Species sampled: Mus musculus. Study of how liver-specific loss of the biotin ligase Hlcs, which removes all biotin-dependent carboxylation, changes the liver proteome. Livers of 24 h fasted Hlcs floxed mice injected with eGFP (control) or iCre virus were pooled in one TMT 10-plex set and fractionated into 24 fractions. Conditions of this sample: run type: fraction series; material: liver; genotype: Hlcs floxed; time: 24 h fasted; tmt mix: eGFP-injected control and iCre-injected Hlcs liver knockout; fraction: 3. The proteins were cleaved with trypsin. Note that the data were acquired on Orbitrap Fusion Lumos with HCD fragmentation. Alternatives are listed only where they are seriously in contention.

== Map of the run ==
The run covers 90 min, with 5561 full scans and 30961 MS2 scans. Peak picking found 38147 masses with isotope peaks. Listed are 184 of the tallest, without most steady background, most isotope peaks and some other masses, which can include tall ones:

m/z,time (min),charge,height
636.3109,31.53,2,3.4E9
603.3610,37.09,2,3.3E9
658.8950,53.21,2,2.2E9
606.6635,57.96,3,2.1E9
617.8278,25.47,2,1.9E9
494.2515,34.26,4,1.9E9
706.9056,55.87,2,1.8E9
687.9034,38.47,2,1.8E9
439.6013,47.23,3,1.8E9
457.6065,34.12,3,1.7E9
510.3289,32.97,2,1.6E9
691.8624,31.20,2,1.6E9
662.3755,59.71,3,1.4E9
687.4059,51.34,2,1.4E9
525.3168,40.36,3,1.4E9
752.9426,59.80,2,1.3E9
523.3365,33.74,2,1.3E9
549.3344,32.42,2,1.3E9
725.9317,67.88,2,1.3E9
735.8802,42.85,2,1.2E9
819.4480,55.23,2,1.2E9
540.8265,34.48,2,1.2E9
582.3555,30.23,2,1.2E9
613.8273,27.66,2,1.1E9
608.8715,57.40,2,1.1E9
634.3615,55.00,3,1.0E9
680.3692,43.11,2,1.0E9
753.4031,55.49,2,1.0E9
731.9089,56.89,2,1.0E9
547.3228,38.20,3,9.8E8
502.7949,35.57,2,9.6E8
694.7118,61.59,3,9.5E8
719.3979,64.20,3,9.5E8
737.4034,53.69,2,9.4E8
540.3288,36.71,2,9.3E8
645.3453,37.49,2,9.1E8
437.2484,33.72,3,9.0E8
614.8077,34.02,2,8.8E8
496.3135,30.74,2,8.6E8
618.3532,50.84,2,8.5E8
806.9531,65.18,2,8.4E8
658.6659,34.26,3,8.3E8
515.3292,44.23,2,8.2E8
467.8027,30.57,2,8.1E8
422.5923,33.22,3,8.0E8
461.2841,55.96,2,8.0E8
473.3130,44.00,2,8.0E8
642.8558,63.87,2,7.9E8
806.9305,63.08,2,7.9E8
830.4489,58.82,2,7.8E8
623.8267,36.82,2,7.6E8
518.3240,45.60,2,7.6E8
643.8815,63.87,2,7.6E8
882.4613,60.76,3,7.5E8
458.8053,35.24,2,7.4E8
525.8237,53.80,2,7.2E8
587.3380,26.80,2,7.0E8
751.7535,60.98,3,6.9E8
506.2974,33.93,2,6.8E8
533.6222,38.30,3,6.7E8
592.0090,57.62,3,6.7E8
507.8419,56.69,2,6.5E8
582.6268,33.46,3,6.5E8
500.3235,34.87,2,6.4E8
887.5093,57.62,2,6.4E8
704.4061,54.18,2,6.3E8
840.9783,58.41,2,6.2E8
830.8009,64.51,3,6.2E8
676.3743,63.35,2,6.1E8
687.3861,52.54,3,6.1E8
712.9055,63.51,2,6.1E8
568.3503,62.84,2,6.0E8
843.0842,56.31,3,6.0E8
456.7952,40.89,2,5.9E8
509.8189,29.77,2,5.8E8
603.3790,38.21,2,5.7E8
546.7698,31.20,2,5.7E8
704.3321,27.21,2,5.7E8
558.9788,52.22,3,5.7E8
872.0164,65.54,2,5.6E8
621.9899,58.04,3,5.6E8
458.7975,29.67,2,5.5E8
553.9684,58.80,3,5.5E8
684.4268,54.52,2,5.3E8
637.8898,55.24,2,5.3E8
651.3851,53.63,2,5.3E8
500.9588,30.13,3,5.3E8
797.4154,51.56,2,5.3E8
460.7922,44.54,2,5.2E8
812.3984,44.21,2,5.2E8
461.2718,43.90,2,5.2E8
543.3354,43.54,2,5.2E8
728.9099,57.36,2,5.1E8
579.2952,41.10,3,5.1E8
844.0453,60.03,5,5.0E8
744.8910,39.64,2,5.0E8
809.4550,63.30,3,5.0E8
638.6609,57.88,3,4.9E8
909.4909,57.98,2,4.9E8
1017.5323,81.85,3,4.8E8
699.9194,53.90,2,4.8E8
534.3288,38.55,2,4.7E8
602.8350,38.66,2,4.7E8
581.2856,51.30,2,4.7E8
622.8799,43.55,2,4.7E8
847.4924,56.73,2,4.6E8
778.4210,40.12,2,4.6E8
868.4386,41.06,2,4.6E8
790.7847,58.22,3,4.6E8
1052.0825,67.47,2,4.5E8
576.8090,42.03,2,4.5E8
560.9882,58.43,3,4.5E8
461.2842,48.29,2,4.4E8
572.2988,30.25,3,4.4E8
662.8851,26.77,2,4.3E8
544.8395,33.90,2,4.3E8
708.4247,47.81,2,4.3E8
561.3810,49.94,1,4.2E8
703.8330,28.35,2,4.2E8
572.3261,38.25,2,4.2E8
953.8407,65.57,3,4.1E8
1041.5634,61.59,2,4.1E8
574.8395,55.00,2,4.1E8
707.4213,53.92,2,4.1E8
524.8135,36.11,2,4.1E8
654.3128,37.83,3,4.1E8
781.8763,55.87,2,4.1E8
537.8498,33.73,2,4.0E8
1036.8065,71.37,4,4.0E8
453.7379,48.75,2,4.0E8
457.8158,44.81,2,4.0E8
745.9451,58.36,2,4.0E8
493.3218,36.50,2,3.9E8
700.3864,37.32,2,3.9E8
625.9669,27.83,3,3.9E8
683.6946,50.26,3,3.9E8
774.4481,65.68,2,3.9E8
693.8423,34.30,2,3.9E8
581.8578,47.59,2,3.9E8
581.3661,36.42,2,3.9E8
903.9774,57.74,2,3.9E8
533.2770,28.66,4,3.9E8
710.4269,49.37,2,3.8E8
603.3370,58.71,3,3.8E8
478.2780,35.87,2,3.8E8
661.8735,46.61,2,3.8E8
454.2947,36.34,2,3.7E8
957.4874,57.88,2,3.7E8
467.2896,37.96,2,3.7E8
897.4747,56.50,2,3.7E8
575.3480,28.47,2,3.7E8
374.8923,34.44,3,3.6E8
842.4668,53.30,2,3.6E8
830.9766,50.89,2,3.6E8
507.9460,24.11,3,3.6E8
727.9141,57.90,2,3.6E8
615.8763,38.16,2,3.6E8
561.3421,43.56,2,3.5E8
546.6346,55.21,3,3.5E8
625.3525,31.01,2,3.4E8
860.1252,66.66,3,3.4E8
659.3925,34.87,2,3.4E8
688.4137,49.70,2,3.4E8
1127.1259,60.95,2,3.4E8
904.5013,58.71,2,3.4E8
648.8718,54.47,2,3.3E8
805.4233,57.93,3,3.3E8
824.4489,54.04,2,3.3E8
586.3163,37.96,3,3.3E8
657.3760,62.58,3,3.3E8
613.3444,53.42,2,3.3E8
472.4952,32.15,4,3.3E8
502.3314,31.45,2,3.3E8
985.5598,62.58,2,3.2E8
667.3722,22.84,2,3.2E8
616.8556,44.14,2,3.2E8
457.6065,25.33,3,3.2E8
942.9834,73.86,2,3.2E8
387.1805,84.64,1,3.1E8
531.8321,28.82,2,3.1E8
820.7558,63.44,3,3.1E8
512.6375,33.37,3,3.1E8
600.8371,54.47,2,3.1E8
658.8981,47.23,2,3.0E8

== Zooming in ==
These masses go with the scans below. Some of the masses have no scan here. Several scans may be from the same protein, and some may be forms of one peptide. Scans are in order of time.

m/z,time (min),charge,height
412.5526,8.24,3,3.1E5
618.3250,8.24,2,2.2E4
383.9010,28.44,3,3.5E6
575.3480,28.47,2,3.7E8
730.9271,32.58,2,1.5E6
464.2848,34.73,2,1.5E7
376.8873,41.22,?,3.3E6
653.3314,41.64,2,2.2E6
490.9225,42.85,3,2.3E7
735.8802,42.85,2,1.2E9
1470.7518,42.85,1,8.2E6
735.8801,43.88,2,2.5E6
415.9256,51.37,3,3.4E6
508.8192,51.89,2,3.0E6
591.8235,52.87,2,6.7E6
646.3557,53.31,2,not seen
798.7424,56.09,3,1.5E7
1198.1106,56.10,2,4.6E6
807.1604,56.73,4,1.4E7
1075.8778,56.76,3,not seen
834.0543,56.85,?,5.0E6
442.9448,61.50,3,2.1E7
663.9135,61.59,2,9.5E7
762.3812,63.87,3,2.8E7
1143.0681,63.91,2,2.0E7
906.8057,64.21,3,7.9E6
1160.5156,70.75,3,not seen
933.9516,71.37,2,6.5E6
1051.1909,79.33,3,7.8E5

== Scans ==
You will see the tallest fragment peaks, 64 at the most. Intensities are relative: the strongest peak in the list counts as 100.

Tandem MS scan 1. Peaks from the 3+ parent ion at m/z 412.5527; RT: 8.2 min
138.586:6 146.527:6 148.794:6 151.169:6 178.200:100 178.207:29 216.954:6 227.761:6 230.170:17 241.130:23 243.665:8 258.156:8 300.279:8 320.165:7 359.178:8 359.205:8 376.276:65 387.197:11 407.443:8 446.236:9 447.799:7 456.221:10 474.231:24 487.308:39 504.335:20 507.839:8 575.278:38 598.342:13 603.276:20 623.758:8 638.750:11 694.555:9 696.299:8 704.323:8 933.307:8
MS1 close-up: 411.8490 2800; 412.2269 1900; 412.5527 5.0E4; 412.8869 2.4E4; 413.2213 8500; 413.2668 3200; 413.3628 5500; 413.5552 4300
Peptide call: TRESEEQK[+229.1629] - 99%
Assignments:
376.276,y1
487.308,y2-NH3
575.278,a5
474.231,b4
241.130,b2-NH3
504.335,y2
603.276,b5
230.170,cleaved tag
387.197,b3
456.221,b4-H2O
446.236,a4
359.205,a3
258.156,b2

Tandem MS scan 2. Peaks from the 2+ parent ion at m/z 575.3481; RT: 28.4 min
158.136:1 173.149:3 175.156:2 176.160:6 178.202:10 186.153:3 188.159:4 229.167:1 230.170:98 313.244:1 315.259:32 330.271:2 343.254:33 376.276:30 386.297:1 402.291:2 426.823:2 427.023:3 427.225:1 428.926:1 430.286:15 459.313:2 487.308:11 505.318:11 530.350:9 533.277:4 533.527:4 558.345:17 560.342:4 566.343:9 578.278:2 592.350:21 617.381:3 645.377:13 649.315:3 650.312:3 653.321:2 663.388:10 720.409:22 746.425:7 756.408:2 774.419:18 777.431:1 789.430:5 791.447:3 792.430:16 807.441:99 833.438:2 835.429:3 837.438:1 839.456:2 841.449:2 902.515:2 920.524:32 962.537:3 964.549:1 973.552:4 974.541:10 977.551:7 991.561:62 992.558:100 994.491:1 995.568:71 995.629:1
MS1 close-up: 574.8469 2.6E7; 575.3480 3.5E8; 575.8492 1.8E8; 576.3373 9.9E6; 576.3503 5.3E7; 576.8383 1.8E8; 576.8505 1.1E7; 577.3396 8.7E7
Peptide call: [+229.1629]-ISGASEK[+229.1629] - 99%
Assignments:
807.441,y6
230.170,cleaved tag
343.254,b1
315.259,a1
376.276,y1
720.409,y5
592.350,y3
774.419,b6
558.345,b4
430.286,b2
645.377,b5
487.308,b3
505.318,y2
663.388,y4
566.343,precursor-H2O²⁺
530.350,a4
746.425,a6
789.430,y6-H2O
617.381,a5
402.291,a2
756.408,b6-H2O
459.313,a3

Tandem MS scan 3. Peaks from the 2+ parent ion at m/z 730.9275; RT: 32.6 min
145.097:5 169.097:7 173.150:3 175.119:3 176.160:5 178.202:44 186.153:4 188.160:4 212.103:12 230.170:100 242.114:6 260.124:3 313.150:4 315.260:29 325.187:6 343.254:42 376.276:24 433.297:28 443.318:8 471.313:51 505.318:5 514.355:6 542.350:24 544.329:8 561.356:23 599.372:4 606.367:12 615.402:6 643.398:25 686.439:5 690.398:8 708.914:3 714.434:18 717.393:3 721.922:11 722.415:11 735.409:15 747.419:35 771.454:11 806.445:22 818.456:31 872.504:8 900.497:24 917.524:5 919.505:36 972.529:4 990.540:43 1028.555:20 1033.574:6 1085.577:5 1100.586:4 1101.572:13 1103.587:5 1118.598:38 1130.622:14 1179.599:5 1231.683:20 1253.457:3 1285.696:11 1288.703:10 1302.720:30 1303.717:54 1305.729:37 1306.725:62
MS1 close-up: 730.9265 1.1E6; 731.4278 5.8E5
Peptide call: [+229.1629]-LQATAGEQGK[+229.1629] - 99%
Assignments:
230.170,cleaved tag
471.313,b2
990.540,y8
343.254,b1
1118.598,y9
919.505,y7
747.419,y5
818.456,y6
315.260,a1
433.297,y2
643.398,b4
376.276,y1
542.350,b3
900.497,b7
561.356,y3
1028.555,b8
714.434,b5
1101.572,y9-NH3
722.415,precursor-NH3²⁺
721.922,precursor-H2O²⁺
771.454,b6
690.398,y4
443.318,a2
544.329,y3-NH3
872.504,a7
615.402,a4
514.355,a3
686.439,a5
1085.577,b9
1100.586,y9-H2O
972.529,y8-H2O

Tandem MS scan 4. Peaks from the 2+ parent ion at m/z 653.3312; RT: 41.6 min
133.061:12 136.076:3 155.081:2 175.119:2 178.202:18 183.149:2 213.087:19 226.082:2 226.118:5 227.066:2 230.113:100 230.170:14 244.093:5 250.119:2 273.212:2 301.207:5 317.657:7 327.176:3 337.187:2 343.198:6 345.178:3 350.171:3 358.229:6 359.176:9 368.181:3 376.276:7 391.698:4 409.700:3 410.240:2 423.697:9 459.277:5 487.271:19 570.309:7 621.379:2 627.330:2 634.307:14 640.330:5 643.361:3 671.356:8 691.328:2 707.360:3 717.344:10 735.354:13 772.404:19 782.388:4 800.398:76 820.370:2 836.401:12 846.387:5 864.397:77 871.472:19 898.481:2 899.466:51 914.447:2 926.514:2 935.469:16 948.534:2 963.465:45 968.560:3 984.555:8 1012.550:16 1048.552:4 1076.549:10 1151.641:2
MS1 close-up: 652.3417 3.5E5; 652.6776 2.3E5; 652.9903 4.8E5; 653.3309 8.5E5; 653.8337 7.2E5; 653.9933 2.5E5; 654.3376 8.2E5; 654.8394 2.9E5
Peptide call: [+229.1629]-AGEM[+15.9949]TEVLPN - 99%
Assignments:
230.113,y2
864.397,b6
800.398,b6-CH4SO
899.466,b7-CH4SO
963.465,b7
213.087,y2-NH3
487.271,b3
935.469,a7
1012.550,b8-CH4SO
230.170,cleaved tag
634.307,b4
735.354,b5
836.401,a6
133.061,y1
1076.549,b8
717.344,b5-H2O
671.356,b5-CH4SO
570.309,b4-CH4SO
358.229,b2
343.198,y3
301.207,b1
459.277,a3
846.387,b6-H2O
1048.552,a8
707.360,a5
273.212,a1

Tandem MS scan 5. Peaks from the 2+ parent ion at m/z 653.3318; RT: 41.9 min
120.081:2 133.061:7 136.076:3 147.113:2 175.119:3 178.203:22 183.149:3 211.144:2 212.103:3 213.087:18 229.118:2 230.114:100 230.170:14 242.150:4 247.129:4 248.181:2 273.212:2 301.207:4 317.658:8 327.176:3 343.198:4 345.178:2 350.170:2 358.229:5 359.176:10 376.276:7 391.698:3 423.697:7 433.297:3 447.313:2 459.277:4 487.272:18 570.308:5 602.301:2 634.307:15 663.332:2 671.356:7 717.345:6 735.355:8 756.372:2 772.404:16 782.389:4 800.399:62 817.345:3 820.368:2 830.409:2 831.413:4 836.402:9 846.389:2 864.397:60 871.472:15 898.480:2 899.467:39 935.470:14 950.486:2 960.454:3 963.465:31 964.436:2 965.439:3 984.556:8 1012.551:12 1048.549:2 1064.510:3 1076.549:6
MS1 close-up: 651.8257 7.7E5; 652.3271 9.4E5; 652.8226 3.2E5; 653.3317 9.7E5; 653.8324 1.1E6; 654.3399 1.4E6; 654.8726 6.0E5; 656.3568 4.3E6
The same precursor as scan 4 and at about the same time. Shared peaks include that scan's b4, b5, b6, b7, b8, y1, y2 and y3.
Peptide call: [+229.1629]-AGEM[+15.9949]TEVLPN - 99%
Assignments:
230.114,y2
800.399,b6-CH4SO
864.397,b6
899.467,b7-CH4SO
963.465,b7
487.272,b3
213.087,y2-NH3
634.307,b4
230.170,cleaved tag
935.470,a7
1012.551,b8-CH4SO
836.402,a6
735.355,b5
133.061,y1
671.356,b5-CH4SO
1076.549,b8
717.345,b5-H2O
358.229,b2
570.308,b4-CH4SO
343.198,y3
459.277,a3
301.207,b1
183.149,internal LP-CO
212.103,y2-H2O
846.389,b6-H2O
211.144,internal LP
273.212,a1
1048.549,a8
229.118,internal EV

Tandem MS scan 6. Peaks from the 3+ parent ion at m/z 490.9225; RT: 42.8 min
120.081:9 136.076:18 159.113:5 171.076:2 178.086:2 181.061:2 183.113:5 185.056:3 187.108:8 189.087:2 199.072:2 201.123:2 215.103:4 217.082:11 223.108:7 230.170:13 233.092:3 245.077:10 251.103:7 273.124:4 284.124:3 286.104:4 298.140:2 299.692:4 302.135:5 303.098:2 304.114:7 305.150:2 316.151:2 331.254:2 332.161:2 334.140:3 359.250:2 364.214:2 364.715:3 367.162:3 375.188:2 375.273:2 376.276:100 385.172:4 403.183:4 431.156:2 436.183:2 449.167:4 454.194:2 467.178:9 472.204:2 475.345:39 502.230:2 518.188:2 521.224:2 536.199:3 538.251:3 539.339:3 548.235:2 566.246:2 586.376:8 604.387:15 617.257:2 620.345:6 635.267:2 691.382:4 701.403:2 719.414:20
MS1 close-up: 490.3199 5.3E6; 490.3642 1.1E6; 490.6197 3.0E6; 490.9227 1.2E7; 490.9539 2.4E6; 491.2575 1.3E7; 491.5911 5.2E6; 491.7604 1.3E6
Peptide call: YSTDVSVDEVK[+229.1629] - 99%
Assignments:
376.276,y1
475.345,y2
719.414,y4
136.076,Imm-Y
604.387,y3
230.170,cleaved tag
217.082,internal TD
245.077,internal DE
467.178,b4
586.376,y3-H2O
187.108,internal VS
251.103,b2
304.114,internal STD
223.108,a2
159.113,internal VS-CO
302.135,internal DVS
286.104,internal STD-H2O
215.103,internal DV
403.183,internal STDV
449.167,b4-H2O
538.251,a5
334.140,b3-H2O
284.124,internal DVS-H2O
233.092,b2-H2O
171.076,internal ST-H2O
199.072,internal TD-H2O
359.250,y1-NH3
635.267,b6-H2O
298.140,internal TDV-H2O
701.403,y4-H2O
566.246,b5
548.235,b5-H2O
316.151,internal TDV
189.087,internal ST

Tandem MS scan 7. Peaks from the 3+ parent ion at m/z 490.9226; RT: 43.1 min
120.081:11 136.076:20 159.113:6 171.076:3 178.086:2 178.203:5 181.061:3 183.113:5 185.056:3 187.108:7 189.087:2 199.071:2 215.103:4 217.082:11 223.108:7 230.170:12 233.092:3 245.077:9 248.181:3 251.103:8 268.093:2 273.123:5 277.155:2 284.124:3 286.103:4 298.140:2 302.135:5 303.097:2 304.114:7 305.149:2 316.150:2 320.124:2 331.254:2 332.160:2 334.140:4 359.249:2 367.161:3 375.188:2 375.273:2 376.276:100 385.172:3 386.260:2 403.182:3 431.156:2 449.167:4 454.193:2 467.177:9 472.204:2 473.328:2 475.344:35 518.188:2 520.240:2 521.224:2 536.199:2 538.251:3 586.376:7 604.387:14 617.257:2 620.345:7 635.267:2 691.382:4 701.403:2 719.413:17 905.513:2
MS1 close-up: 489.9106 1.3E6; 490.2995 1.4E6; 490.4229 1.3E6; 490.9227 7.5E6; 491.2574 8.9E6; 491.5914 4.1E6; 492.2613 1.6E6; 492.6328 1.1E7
Same precursor as scan 6 and at about the same time. Shared peaks include that scan's b2, b4, y1, y2, y3 and y4.
Peptide call: YSTDVSVDEVK[+229.1629] - 99%
Assignments:
376.276,y1
475.344,y2
136.076,Imm-Y
719.413,y4
604.387,y3
230.170,cleaved tag
217.082,internal TD
245.077,internal DE
467.177,b4
251.103,b2
187.108,internal VS
223.108,a2
586.376,y3-H2O
304.114,internal STD
159.113,internal VS-CO
302.135,internal DVS
286.103,internal STD-H2O
215.103,internal DV
449.167,b4-H2O
334.140,b3-H2O
284.124,internal DVS-H2O
233.092,b2-H2O
403.182,internal STDV
171.076,internal ST-H2O
635.267,b6-H2O
199.071,internal TD-H2O
359.249,y1-NH3
905.513,y6
298.140,internal TDV-H2O
701.403,y4-H2O
189.087,internal ST
316.150,internal TDV

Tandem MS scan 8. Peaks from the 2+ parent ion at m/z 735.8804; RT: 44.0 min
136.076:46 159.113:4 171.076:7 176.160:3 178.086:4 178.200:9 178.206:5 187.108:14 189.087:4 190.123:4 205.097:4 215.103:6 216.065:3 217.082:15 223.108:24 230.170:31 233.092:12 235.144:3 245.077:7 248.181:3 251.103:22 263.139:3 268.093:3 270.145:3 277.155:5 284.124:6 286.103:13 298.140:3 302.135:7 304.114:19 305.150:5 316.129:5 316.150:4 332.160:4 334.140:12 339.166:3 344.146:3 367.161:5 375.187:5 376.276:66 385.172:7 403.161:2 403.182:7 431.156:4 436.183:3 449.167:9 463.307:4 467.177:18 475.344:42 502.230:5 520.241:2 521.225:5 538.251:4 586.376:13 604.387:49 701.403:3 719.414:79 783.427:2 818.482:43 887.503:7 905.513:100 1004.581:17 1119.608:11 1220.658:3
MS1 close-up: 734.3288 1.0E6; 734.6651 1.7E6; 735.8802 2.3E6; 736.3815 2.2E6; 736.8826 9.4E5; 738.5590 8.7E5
Same neutral mass as scan 7, at another charge. Recurring here: scan 7's b2, b4, y1, y2, y3, y4 and y6.
Peptide call: YSTDVSVDEVK[+229.1629] - 99%
Assignments:
905.513,y6
719.414,y4
376.276,y1
604.387,y3
136.076,Imm-Y
818.482,y5
475.344,y2
230.170,cleaved tag
223.108,a2
251.103,b2
304.114,internal STD
467.177,b4
1004.581,y7
217.082,internal TD
187.108,internal VS
286.103,internal STD-H2O
586.376,y3-H2O
233.092,b2-H2O
334.140,b3-H2O
1119.608,y8
449.167,b4-H2O
171.076,internal ST-H2O
302.135,internal DVS
403.182,internal STDV
887.503,y6-H2O
245.077,internal DE
215.103,internal DV
284.124,internal DVS-H2O
159.113,internal VS-CO
316.150,internal TDV
189.087,internal ST
298.140,internal TDV-H2O
344.146,internal VDE
1220.658,y9
701.403,y4-H2O

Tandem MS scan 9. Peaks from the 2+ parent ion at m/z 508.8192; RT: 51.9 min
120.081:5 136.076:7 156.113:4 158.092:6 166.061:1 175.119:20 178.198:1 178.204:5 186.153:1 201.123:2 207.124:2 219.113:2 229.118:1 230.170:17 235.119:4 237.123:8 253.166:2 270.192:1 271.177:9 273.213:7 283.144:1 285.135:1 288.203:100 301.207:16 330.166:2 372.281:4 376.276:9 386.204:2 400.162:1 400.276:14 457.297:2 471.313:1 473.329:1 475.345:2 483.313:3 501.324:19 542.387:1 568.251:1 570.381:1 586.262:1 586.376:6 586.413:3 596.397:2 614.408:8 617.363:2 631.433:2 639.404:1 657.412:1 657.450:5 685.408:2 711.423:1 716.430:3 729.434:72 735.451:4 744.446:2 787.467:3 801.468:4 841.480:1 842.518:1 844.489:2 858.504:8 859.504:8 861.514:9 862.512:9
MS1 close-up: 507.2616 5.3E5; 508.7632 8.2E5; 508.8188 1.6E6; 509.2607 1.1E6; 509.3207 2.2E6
Peptide call: [+229.1629]-AVTLDLR - 99%
Assignments:
288.203,y2
729.434,b5
175.119,y1
501.324,b3
230.170,cleaved tag
301.207,b1
400.276,b2
271.177,y2-NH3
614.408,b4
273.213,a1
158.092,y1-NH3
372.281,a2
716.430,y6
483.313,b3-H2O
586.413,a4
596.397,b4-H2O
201.123,internal VT
330.166,internal TLD
386.204,y3-NH3
617.363,y5
473.329,a3
270.192,y2-H2O
229.118,internal LD
711.423,b5-H2O
842.518,b6

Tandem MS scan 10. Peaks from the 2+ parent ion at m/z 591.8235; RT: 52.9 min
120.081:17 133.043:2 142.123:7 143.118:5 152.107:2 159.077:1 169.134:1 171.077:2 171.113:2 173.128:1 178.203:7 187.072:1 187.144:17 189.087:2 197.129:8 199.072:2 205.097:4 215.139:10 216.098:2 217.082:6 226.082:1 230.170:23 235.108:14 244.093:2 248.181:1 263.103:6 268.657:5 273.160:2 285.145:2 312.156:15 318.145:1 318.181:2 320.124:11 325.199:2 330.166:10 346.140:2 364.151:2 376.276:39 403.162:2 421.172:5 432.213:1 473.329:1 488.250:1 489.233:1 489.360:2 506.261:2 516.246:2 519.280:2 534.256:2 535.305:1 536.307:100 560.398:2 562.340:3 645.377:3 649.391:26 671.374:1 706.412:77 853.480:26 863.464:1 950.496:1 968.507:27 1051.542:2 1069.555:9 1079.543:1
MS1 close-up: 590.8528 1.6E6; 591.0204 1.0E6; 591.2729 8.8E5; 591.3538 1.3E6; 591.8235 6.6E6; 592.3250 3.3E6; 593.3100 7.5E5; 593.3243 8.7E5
Peptide call: LTDFGLC[+57.0215]K[+229.1629] - 95%
Assignments:
536.307,y2
706.412,y4
376.276,y1
968.507,y6
853.480,y5
649.391,y3
230.170,cleaved tag
120.081,Imm-F
187.144,a2
312.156,b3-H2O
235.108,internal DF-CO
320.124,internal DFG
215.139,b2
330.166,b3
1069.555,y7
197.129,b2-H2O
217.082,internal TD
263.103,internal DF
421.172,internal TDFG
143.118,internal GL-CO
205.097,internal FG
364.151,internal TDF
318.181,internal FGL
506.261,a5
199.072,internal TD-H2O
1051.542,y7-H2O
133.043,Imm-C(cam)
189.087,internal TD-CO
346.140,internal TDF-H2O
516.246,b5-H2O
171.113,internal GL
534.256,b5
519.280,y2-NH3
950.496,y6-H2O

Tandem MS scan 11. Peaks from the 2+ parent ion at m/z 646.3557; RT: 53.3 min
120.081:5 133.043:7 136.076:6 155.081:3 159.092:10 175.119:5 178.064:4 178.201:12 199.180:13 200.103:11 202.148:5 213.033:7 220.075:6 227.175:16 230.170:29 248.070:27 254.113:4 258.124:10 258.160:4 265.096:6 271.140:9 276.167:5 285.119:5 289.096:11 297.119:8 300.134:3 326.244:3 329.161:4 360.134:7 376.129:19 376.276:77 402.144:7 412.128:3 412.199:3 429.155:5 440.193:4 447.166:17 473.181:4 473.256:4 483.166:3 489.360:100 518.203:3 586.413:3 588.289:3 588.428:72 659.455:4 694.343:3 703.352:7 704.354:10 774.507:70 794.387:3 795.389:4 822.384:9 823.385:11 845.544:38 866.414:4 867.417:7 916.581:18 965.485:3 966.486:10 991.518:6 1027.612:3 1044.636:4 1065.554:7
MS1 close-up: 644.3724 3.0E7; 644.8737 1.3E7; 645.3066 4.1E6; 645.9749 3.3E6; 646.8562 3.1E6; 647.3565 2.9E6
Peptide call: SC[+57.0215]QAAWVLK[+229.1629] - 99%
Assignments:
489.360,y2
376.276,y1
588.428,y3
774.507,y4
845.544,y5
230.170,cleaved tag
248.070,b2
376.129,b3
916.581,y6
447.166,b4
200.103,internal QA
289.096,internal C[+57.0215]Q
159.092,Imm-W
258.124,internal AW
271.140,internal QAA
133.043,Imm-C(cam)
360.134,internal C[+57.0215]QA
220.075,a2
429.155,b4-H2O
329.161,internal AAW
1044.636,y7
1027.612,y7-NH3
518.203,b5

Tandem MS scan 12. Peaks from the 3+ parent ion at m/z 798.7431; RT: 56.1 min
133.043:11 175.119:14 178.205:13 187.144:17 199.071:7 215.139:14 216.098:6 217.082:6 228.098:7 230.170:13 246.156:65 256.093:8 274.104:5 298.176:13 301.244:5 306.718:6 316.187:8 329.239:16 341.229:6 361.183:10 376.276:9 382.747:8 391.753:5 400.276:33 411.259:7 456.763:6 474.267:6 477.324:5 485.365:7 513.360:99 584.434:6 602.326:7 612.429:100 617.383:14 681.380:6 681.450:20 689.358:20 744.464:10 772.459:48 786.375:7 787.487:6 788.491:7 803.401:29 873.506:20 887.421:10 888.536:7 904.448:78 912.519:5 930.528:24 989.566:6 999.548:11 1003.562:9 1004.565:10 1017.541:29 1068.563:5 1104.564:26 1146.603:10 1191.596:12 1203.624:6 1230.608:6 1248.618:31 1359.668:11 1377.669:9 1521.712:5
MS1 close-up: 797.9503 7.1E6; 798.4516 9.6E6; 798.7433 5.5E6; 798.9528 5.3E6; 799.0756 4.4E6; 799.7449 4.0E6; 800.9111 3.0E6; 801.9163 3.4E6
Peptide call: [+229.1629]-VALVC[+57.0215]TGSEGSSITNSQLDAR - 99%
Assignments:
612.429,b4
513.360,b3
904.448,y8
246.156,y2
772.459,b5
400.276,b2
1248.618,y12
803.401,y7
1104.564,y10
930.528,b7
873.506,b6
689.358,y6
187.144,internal IT-CO
329.239,b1
215.139,internal IT
175.119,y1
230.170,cleaved tag
1191.596,y11
999.548,b8-H2O
1359.668,b12-H2O
133.043,Imm-C(cam)
887.421,y8-NH3
1146.603,b9
744.464,a5
361.183,y3
256.093,internal GSE-H2O
602.326,y5
786.375,y7-NH3
199.071,internal SE-H2O
485.365,a3
216.098,internal TN
584.434,a4
1203.624,b10
474.267,y4
217.082,internal SE
1230.608,y12-H2O
301.244,a1
912.519,b7-H2O
1521.712,y15
274.104,internal GSE

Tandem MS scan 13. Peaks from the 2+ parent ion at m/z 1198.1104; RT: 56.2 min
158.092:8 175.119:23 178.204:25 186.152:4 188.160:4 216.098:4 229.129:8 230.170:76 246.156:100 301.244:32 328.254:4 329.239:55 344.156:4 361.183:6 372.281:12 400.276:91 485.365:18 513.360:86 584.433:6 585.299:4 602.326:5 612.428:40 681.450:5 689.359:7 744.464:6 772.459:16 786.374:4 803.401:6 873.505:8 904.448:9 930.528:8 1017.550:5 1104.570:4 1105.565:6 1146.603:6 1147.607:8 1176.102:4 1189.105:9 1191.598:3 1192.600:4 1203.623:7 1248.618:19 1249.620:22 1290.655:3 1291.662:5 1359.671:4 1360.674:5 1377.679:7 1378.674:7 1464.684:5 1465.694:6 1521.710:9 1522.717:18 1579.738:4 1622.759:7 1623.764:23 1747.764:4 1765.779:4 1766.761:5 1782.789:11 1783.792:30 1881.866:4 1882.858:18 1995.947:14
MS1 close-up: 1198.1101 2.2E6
Peptide call: [+229.1629]-VALVC[+57.0215]TGSEGSSITNSQLDAR as its M+1 isotope - 99%
Assignments:
246.156,y2
400.276,b2
513.360,b3
230.170,cleaved tag
329.239,b1
612.428,b4
301.244,a1
1783.792,y17 iso1
1623.764,y16 iso1
175.119,y1
1249.620,y12 iso1
1248.618,y12
485.365,a3
1882.858,y18 iso1
1522.717,y15 iso1
772.459,b5
372.281,a2
1782.789,y17
904.448,y8
1521.710,y15
1189.105,precursor-NH3²⁺
229.129,y2-NH3
930.528,b7
1147.607,b9 iso1
158.092,y1-NH3
873.505,b6
1378.674,b12 iso1
1622.759,y16
1203.623,b10
1377.679,b12
689.359,y6
744.464,a5
1146.603,b9
361.183,y3
1105.565,y10 iso1
1465.694,y14 iso1
584.433,a4
803.401,y7
1291.662,b11 iso1
1360.674,b12-H2O iso1
1464.684,y14
602.326,y5
216.098,internal TN
1765.779,y17-NH3
786.374,y7-NH3
1359.671,b12-H2O
1104.570,y10
344.156,y3-NH3
1192.600,y11 iso1
585.299,y5-NH3
1881.866,y18
1290.655,b11
1191.598,y11

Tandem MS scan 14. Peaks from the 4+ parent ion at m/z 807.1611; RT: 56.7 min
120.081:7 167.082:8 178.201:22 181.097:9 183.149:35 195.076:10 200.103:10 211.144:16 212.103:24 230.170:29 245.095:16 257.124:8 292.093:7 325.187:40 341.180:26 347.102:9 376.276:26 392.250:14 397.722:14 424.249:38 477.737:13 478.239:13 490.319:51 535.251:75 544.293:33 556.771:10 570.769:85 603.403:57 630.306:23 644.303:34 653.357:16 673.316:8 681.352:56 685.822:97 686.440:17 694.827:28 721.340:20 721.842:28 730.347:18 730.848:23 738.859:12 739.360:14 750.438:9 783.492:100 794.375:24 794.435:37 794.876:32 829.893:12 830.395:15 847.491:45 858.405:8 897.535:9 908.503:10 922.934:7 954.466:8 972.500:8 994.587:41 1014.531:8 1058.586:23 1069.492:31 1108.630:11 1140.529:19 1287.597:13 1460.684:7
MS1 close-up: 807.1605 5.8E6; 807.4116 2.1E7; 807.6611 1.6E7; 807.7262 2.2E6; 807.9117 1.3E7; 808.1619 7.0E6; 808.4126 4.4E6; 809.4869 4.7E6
Peptide call: [+229.1629]-EANHLC[+57.0215]DAFTAQAGQPINPNPM[+15.9949]LNK[+229.1629] - 99%
Assignments:
783.492,y5-CH4SO
685.822,b10-H2O²⁺
570.769,b8²⁺
535.251,b7²⁺
603.403,y3
681.352,b4
490.319,y2
847.491,y5
994.587,y7-CH4SO
325.187,internal PIN
424.249,y5²⁺
794.435,b5
183.149,internal PI-CO
644.303,b9²⁺
544.293,b3
794.876,b12²⁺ iso1
1069.492,b7
230.170,cleaved tag
694.827,b10²⁺
721.842,b11-H2O²⁺ iso1
376.276,y1
341.180,b4²⁺
794.375,b12²⁺
212.103,internal NP
730.848,b11²⁺ iso1
1058.586,y7
721.340,b11-H2O²⁺
1140.529,b8
730.347,b11²⁺
686.440,y4-CH4SO
211.144,internal PI
653.357,a4
245.095,internal PM[+15.9949]
830.395,b13²⁺ iso1
392.250,y5-CH4SO²⁺
397.722,b5²⁺
1287.597,b9
478.239,b6²⁺ iso1
477.737,b6²⁺
829.893,b13²⁺
1108.630,y8-CH4SO
200.103,internal AQ
347.102,internal C[+57.0215]DA
897.535,y6-CH4SO
750.438,y4
257.124,internal QAG
858.405,b14²⁺
954.466,b6
120.081,Imm-F

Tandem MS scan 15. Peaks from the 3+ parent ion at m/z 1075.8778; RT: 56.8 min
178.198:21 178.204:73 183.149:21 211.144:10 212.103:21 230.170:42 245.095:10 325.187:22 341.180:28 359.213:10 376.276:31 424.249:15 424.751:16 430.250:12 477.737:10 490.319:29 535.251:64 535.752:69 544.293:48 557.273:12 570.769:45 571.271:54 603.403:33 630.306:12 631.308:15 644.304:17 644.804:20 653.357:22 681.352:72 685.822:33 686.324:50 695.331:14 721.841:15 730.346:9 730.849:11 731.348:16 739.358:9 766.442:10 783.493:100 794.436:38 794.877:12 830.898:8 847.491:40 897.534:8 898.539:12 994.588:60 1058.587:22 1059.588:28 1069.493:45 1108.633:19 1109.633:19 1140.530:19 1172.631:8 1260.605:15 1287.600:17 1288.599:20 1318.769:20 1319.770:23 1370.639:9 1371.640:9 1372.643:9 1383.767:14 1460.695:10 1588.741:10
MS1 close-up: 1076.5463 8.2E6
The same neutral mass as scan 14, in a different charge state and at about the same time. Recurring here: that scan's b9²⁺, b11²⁺, y1, y2, y3, y5, y5²⁺ and y7.
Peptide call: [+229.1629]-EANHLC[+57.0215]DAFTAQAGQPINPNPM[+15.9949]LNK[+229.1629] - 99%
Assignments:
783.493,y5-CH4SO
681.352,b4
535.752,b7²⁺ iso1
535.251,b7²⁺
994.588,y7-CH4SO
571.271,b8²⁺ iso1
686.324,b10-H2O²⁺ iso1
544.293,b3
1069.493,b7
570.769,b8²⁺
230.170,cleaved tag
847.491,y5
794.436,b5
603.403,y3
685.822,b10-H2O²⁺
376.276,y1
490.319,y2
1059.588,y7 iso1
341.180,b4²⁺
1319.770,y10-CH4SO iso1
325.187,internal PIN
1058.587,y7
653.357,a4
183.149,internal PI-CO
212.103,internal NP
1318.769,y10-CH4SO
644.804,b9²⁺ iso1
1288.599,b9 iso1
1109.633,y8-CH4SO iso1
1108.633,y8-CH4SO
1140.530,b8
1287.600,b9
644.304,b9²⁺
731.348,b11²⁺ iso2
424.751,y5²⁺ iso1
424.249,y5²⁺
430.250,b2
730.849,b11²⁺ iso1
766.442,a5
359.213,b1
211.144,internal PI
245.095,internal PM[+15.9949]
477.737,b6²⁺
1372.643,b10-H2O iso2
1371.640,b10-H2O iso1
730.346,b11²⁺
1370.639,b10-H2O
897.534,y6-CH4SO
1172.631,y8

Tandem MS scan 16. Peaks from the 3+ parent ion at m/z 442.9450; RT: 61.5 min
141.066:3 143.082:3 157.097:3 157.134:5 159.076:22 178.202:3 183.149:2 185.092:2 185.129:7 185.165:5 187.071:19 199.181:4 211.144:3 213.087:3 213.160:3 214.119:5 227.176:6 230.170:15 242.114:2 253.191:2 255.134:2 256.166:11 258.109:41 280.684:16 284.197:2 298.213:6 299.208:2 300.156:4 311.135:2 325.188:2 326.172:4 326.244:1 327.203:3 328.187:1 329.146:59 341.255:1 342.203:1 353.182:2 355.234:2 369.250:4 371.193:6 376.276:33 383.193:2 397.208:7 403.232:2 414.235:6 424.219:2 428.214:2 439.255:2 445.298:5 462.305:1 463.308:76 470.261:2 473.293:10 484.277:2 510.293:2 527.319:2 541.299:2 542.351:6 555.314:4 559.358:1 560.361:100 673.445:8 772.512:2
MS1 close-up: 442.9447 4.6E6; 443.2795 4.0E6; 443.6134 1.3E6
Peptide call: DAAAILVLPSK[+229.1629] - 99%
Assignments:
560.361,y3
463.308,y2
329.146,b4
258.109,b3
376.276,y1
159.076,a2
187.071,b2
280.684,y3²⁺
230.170,cleaved tag
256.166,internal AAI
673.445,y4
185.129,internal AI
298.213,internal AIL
227.176,internal IL
542.351,y3-H2O
157.134,internal AI-CO
214.119,internal AAA
185.165,internal LV-CO
445.298,y2-H2O
555.314,b6
369.250,internal AAIL
199.181,internal IL-CO
211.144,internal LP
213.160,internal LV
327.203,internal AAAI
157.097,internal PS-CO
143.082,internal AA
424.219,b5-H2O
311.135,b4-H2O
185.092,internal PS
183.149,internal LP-CO
772.512,y5
527.319,a6
326.244,internal ILV

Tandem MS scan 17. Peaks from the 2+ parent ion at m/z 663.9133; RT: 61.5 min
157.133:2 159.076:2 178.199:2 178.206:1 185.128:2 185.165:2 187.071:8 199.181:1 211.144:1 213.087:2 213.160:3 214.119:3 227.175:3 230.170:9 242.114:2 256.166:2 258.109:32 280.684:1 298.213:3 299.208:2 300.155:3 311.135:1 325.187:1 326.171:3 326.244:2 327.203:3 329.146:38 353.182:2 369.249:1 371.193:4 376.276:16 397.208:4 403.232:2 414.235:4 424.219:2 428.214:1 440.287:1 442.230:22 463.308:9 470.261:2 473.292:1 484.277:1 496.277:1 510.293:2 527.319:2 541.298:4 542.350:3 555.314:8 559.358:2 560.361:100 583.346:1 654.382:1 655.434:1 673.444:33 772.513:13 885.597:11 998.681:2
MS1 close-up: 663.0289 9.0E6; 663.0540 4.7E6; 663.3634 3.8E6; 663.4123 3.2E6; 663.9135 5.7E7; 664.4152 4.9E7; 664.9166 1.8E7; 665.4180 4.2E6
The same neutral mass as scan 16, at another charge and at about the same time. Shared peaks include that scan's b3, b4, b6, y1, y2, y3, y4 and y5.
Peptide call: DAAAILVLPSK[+229.1629] - 99%
Assignments:
560.361,y3
329.146,b4
673.444,y4
258.109,b3
442.230,b5
376.276,y1
772.513,y5
885.597,y6
230.170,cleaved tag
463.308,y2
187.071,b2
555.314,b6
414.235,a5
327.203,internal AAAI
227.175,internal IL
542.350,y3-H2O
214.119,internal AAA
213.160,internal LV
298.213,internal AIL
159.076,a2
256.166,internal AAI
527.319,a6
185.165,internal LV-CO
998.681,y7
185.128,internal AI
424.219,b5-H2O
157.133,internal AI-CO
326.244,internal ILV
369.249,internal AAIL
311.135,b4-H2O
211.144,internal LP
654.382,b7
199.181,internal IL-CO
655.434,y4-H2O

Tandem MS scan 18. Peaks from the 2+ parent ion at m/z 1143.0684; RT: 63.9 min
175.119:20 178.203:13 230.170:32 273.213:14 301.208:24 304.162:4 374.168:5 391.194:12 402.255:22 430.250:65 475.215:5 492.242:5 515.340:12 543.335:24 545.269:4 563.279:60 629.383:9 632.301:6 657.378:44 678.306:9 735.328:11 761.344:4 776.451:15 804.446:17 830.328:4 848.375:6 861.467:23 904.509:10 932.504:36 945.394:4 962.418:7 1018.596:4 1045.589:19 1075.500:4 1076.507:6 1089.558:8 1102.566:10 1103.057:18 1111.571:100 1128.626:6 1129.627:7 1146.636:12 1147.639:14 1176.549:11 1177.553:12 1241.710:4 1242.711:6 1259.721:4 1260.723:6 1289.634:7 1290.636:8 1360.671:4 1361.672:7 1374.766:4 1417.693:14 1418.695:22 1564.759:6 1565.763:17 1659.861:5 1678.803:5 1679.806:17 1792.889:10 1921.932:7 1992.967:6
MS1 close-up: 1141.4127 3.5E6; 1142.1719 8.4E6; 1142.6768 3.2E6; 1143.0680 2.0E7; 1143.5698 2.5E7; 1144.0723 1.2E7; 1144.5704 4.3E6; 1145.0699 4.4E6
Peptide call: [+229.1629]-AELNFGAITLNSM[+15.9949]DATSER - 99%
Assignments:
430.250,b2
563.279,y5
657.378,b4
932.504,b7
230.170,cleaved tag
301.208,b1
543.335,b3
861.467,b6
1418.695,y14-CH4SO iso1
402.255,a2
175.119,y1
1045.589,b8
804.446,b5
776.451,a5
273.213,a1
1417.693,y14-CH4SO
1147.639,b9 iso1
1146.636,b9
391.194,y3
515.340,a3
1177.553,y11-CH4SO iso1
1176.549,y11-CH4SO
904.509,a7
678.306,y6
629.383,a4
1290.636,y12-CH4SO iso1
962.418,y9-CH4SO
1361.672,y13-CH4SO iso1
1289.634,y12-CH4SO
1129.627,b9-H2O iso1
1564.759,y15-CH4SO
1260.723,b10 iso1
1242.711,b10-H2O iso1
848.375,y8-CH4SO
1128.626,b9-H2O
374.168,y3-NH3
1678.803,y16-CH4SO
475.215,y4-NH3
492.242,y4
1259.721,b10
1360.671,y13-CH4SO
1075.500,y10-CH4SO
304.162,y2
1241.710,b10-H2O
545.269,y5-H2O
761.344,y7-CH4SO

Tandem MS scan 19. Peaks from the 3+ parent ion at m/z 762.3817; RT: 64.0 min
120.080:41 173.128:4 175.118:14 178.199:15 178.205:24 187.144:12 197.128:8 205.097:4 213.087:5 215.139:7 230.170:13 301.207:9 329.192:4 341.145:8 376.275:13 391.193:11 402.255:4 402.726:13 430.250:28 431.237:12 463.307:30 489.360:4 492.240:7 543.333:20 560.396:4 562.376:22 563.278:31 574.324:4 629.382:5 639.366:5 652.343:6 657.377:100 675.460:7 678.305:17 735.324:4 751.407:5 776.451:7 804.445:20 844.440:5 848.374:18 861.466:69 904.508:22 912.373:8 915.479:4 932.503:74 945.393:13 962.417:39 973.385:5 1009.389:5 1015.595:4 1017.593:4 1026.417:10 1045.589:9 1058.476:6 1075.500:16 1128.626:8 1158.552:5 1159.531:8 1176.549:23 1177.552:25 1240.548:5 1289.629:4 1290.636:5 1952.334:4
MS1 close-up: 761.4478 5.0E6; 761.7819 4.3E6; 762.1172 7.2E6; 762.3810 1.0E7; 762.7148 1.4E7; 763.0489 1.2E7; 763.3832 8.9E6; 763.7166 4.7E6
The same neutral mass as scan 18, at another charge and at about the same time. Recurring here: scan 18's b6, b7, b8, y1, y3, y4, y5 and y6.
Peptide call: [+229.1629]-AELNFGAITLNSM[+15.9949]DATSER - 99%
Assignments:
657.377,b4
932.503,b7
861.466,b6
120.080,Imm-F
962.417,y9-CH4SO
563.278,y5
430.250,b2
1177.552,y11-CH4SO iso1
1176.549,y11-CH4SO
904.508,a7
543.333,b3
804.445,b5
848.374,y8-CH4SO
678.305,y6
1075.500,y10-CH4SO
175.118,y1
230.170,cleaved tag
187.144,internal IT-CO
391.193,y3
1026.417,y9
301.207,b1
1045.589,b8
1128.626,b9-H2O
912.373,y8
197.128,internal IT-H2O
215.139,internal IT
776.451,a5
492.240,y4
844.440,b6-NH3
1240.548,y11
1009.389,y9-NH3
639.366,b4-H2O
1290.636,y12-CH4SO iso1
629.382,a4
402.255,a2
205.097,internal FG
1289.629,y12-CH4SO
915.479,b7-NH3
1017.593,a8

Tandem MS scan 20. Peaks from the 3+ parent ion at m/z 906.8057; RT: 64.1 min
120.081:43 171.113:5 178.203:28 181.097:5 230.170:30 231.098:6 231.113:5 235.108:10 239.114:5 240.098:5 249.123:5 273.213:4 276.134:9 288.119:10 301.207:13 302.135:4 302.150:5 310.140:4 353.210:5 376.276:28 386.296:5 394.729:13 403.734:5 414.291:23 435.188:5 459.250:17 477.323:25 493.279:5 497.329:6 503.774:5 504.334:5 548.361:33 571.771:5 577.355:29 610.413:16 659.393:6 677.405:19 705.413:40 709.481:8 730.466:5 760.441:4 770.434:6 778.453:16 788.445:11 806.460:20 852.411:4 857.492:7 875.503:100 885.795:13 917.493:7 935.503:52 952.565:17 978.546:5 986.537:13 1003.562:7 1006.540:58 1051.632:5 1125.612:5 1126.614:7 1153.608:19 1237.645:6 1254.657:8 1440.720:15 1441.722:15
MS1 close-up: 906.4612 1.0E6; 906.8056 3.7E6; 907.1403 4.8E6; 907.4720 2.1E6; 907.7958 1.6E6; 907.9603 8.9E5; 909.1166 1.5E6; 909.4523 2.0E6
Peptide call: [+229.1629]-ALYQTEAFTADFQQPTEATK[+229.1629] - 99%
Assignments:
875.503,y6
1006.540,b7
935.503,b6
120.081,Imm-F
705.413,b4
548.361,y3
230.170,cleaved tag
577.355,b3
376.276,y1
477.323,y2
414.291,b2
806.460,b5
1153.608,b8
677.405,y4
778.453,y5
1441.722,b11 iso1
1440.720,b11
301.207,b1
986.537,y7-NH3
788.445,b5-H2O
288.119,internal TAD
276.134,internal FQ
1254.657,b9
917.493,b6-H2O
1126.614,a8 iso1
1003.562,y7
857.492,y6-H2O
659.393,y4-H2O
231.098,internal TE
493.279,y7-H2O²⁺
978.546,a7
1125.612,a8
249.123,internal FT
386.296,a2
231.113,internal FT-H2O
435.188,internal FTAD
760.441,y5-H2O
302.135,internal TEA
273.213,a1
Further peaks fit a co-eluting peptide: [+229.1629]-GPLLVQDVVFTDEM[+15.9949]AHFDRER, charge 3, m/z 907.13; its peaks: b3 497.329, b4 610.413, b5 709.481, b7 952.565, b8 1051.632

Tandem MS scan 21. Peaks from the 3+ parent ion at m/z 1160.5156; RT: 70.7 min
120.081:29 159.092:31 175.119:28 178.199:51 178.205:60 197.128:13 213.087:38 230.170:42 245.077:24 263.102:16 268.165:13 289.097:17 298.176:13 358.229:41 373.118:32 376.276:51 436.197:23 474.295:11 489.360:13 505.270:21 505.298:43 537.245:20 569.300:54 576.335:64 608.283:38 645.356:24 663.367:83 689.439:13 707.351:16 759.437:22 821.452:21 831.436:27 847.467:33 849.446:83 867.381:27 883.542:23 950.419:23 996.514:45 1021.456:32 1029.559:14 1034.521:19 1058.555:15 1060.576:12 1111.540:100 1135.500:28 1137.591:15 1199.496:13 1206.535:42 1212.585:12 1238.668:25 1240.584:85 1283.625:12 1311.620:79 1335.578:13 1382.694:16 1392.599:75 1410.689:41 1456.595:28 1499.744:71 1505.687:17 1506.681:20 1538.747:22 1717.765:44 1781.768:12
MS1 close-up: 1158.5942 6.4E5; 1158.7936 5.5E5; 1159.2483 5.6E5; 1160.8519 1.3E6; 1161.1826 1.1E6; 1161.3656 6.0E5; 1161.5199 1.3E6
Peptide call: [+229.1629]-QFASWFDEAVQC[+57.0215]PDIGEANAM[+15.9949]C[+57.0215]VATC[+57.0215]TR - 99%
Assignments:
1111.540,b7
1240.584,b8
849.446,b5
663.367,b4
1311.620,b9
1392.599,y13-CH4SO
576.335,b3
996.514,b6
1717.765,y16-CH4SO
505.298,b2
230.170,cleaved tag
1206.535,y11-CH4SO
358.229,b1
1410.689,b10
213.087,internal PD
608.283,y5
1021.456,y9-CH4SO
373.118,internal C[+57.0215]PD
159.092,Imm-W
120.081,Imm-F
1135.500,y10-CH4SO
1456.595,y13
175.119,y1
867.381,y7
831.436,b5-H2O
645.356,b4-H2O
245.077,internal DE
950.419,y8-CH4SO
436.197,y3
1538.747,b11
821.452,a5
537.245,y4
1506.681,y14-CH4SO iso1
1505.687,y14-CH4SO
289.097,internal QC[+57.0215]
1382.694,a10
263.102,internal FD
707.351,y6
1335.578,y12-CH4SO
1199.496,y10
1781.768,y16
1283.625,a9
1212.585,a8

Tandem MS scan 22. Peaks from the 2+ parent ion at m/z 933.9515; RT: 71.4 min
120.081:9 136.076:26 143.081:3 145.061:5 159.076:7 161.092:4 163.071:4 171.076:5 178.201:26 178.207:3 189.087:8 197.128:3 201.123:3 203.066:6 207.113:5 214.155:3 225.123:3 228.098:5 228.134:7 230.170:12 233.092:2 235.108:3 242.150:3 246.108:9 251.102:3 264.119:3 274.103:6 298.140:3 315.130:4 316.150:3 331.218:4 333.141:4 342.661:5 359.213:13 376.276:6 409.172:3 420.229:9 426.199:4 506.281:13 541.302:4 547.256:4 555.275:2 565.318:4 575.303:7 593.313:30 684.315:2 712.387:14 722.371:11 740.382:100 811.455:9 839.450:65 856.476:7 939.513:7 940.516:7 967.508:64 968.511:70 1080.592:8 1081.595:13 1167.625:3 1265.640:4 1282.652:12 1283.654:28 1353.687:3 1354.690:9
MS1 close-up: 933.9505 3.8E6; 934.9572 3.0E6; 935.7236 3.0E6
Peptide call: [+229.1629]-EFSFVQLSDAYSTGS - 99%
Assignments:
740.382,b4
968.511,b6 iso1
839.450,b5
967.508,b6
593.313,b3
136.076,Imm-Y
712.387,a4
359.213,b1
506.281,b2
230.170,cleaved tag
1282.652,b9
722.371,b4-H2O
811.455,a5
120.081,Imm-F
246.108,y3-H2O
1080.592,b7
189.087,internal ST
228.134,internal VQ
940.516,a6 iso1
575.303,b3-H2O
939.513,a6
159.076,internal TG
203.066,internal SD
274.103,internal SDA
145.061,y2-H2O
171.076,internal ST-H2O
207.113,internal FS-CO
565.318,a3
331.218,a1
163.071,y2
161.092,internal ST-CO
333.141,y4-H2O
251.102,internal YS
316.150,internal LSD
1167.625,b8
214.155,internal QL-CO
201.123,internal LS
242.150,internal QL
264.119,y3
298.140,internal LSD-H2O
1353.687,b10
235.108,internal FS
409.172,internal YSTG
233.092,internal YS-H2O

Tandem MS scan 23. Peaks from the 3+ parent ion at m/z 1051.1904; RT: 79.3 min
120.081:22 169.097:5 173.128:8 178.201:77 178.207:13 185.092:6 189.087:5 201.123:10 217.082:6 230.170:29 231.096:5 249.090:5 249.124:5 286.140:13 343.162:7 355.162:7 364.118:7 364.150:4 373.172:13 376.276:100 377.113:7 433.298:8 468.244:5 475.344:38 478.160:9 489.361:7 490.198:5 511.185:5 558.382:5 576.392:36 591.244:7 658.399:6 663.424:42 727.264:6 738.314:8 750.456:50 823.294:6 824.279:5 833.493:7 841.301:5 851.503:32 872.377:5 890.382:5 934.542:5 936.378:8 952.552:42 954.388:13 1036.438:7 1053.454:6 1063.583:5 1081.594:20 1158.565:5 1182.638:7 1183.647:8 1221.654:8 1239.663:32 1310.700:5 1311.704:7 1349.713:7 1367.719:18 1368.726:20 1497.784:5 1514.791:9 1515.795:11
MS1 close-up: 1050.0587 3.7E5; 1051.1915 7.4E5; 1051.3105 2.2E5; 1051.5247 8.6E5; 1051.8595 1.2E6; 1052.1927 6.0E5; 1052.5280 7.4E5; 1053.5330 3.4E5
Peptide call: SEFTM[+15.9949]DNLVVSIGDLFGAGTETTSSTVK[+229.1629] - 99%
Assignments:
376.276,y1
750.456,y5
952.552,y7
663.424,y4
475.344,y2
576.392,y3
851.503,y6
1239.663,y10
230.170,cleaved tag
120.081,Imm-F
1368.726,y12 iso1
1081.594,y8
1367.719,y12
373.172,internal SIGD
954.388,b8
286.140,internal IGD
1515.795,y13 iso1
201.123,internal SI
1514.791,y13
478.160,internal TM[+15.9949]DN
173.128,internal SI-CO
936.378,b8-H2O
1183.647,y9 iso1
1221.654,y10-H2O
364.118,internal TM[+15.9949]D
833.493,y6-H2O
1349.713,y12-H2O
343.162,internal DNL
377.113,internal M[+15.9949]DN
1182.638,y9
1036.438,b9-NH3
1311.704,y11 iso1
823.294,b7-H2O
1053.454,b9
727.264,b6
217.082,b2
934.542,y7-H2O
189.087,a2
1310.700,y11
824.279,b7-NH3
249.124,internal FT
249.090,internal TM[+15.9949]
511.185,internal FTM[+15.9949]D
1063.583,y8-H2O
841.301,b7
231.096,internal TE
558.382,y3-H2O
490.198,internal M[+15.9949]DNL
364.150,b3

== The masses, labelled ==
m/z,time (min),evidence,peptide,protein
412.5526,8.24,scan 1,TRESEEQK[+229.1629],Glud1
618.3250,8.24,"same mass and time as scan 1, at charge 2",TRESEEQK[+229.1629],Glud1
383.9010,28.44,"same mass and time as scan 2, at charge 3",[+229.1629]-ISGASEK[+229.1629],Glud1
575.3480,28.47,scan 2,[+229.1629]-ISGASEK[+229.1629],Glud1
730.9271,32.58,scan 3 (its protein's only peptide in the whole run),[+229.1629]-LQATAGEQGK[+229.1629],Stat6 (rests on one peptide)
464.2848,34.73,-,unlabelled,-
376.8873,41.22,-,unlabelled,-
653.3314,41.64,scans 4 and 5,[+229.1629]-AGEM[+15.9949]TEVLPN,Sec14l2
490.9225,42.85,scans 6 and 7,YSTDVSVDEVK[+229.1629],Glud1
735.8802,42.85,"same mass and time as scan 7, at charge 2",YSTDVSVDEVK[+229.1629],Glud1
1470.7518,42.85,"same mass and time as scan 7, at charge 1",YSTDVSVDEVK[+229.1629],Glud1
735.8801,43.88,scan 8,YSTDVSVDEVK[+229.1629],Glud1
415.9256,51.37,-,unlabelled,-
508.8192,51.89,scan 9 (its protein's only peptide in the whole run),[+229.1629]-AVTLDLR,Phykpl (rests on one peptide)
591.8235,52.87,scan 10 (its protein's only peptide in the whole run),LTDFGLC[+57.0215]K[+229.1629],Akt2 (or a close relative) (rests on one peptide)
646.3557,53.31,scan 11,SC[+57.0215]QAAWVLK[+229.1629],Slc27a5
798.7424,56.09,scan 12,[+229.1629]-VALVC[+57.0215]TGSEGSSITNSQLDAR,Slc27a5
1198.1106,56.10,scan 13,[+229.1629]-VALVC[+57.0215]TGSEGSSITNSQLDAR as its M+1 isotope,Slc27a5
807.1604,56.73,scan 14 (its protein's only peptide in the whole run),[+229.1629]-EANHLC[+57.0215]DAFTAQAGQPINPNPM[+15.9949]LNK[+229.1629],Cyp2d9 (rests on one peptide)
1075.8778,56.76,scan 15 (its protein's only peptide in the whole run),[+229.1629]-EANHLC[+57.0215]DAFTAQAGQPINPNPM[+15.9949]LNK[+229.1629],Cyp2d9 (rests on one peptide)
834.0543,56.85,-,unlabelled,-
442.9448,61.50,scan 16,DAAAILVLPSK[+229.1629],Slc27a5
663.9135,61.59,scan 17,DAAAILVLPSK[+229.1629],Slc27a5
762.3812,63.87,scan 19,[+229.1629]-AELNFGAITLNSM[+15.9949]DATSER,Asl
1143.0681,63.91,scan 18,[+229.1629]-AELNFGAITLNSM[+15.9949]DATSER,Asl
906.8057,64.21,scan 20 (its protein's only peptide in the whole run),[+229.1629]-ALYQTEAFTADFQQPTEATK[+229.1629],Serpina3m (rests on one peptide)
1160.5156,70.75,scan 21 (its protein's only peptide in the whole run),[+229.1629]-QFASWFDEAVQC[+57.0215]PDIGEANAM[+15.9949]C[+57.0215]VATC[+57.0215]TR,Pnpo (rests on one peptide)
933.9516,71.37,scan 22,[+229.1629]-EFSFVQLSDAYSTGS,Asl
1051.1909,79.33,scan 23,SEFTM[+15.9949]DNLVVSIGDLFGAGTETTSSTVK[+229.1629],Cyp2c70

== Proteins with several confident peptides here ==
- Scans 1, 2, 6, 7 and 8: 3 peptides of Glutamate dehydrogenase 1, mitochondrial (Glud1, P26443). These scans cover residues 91-98, 152-162 and 497-503 of its 558 residues.
- Scans 11, 12, 13, 16 and 17: 3 peptides of Long-chain fatty acid transport protein 5 (Slc27a5, Q4LDG0). These scans cover residues 130-159 and 172-182 of its 689 residues.
- Scans 18, 19 and 22: 2 peptides of Argininosuccinate lyase (Asl, Q91YI0). These scans cover residues 218-236 and 267-281 of its 464 residues.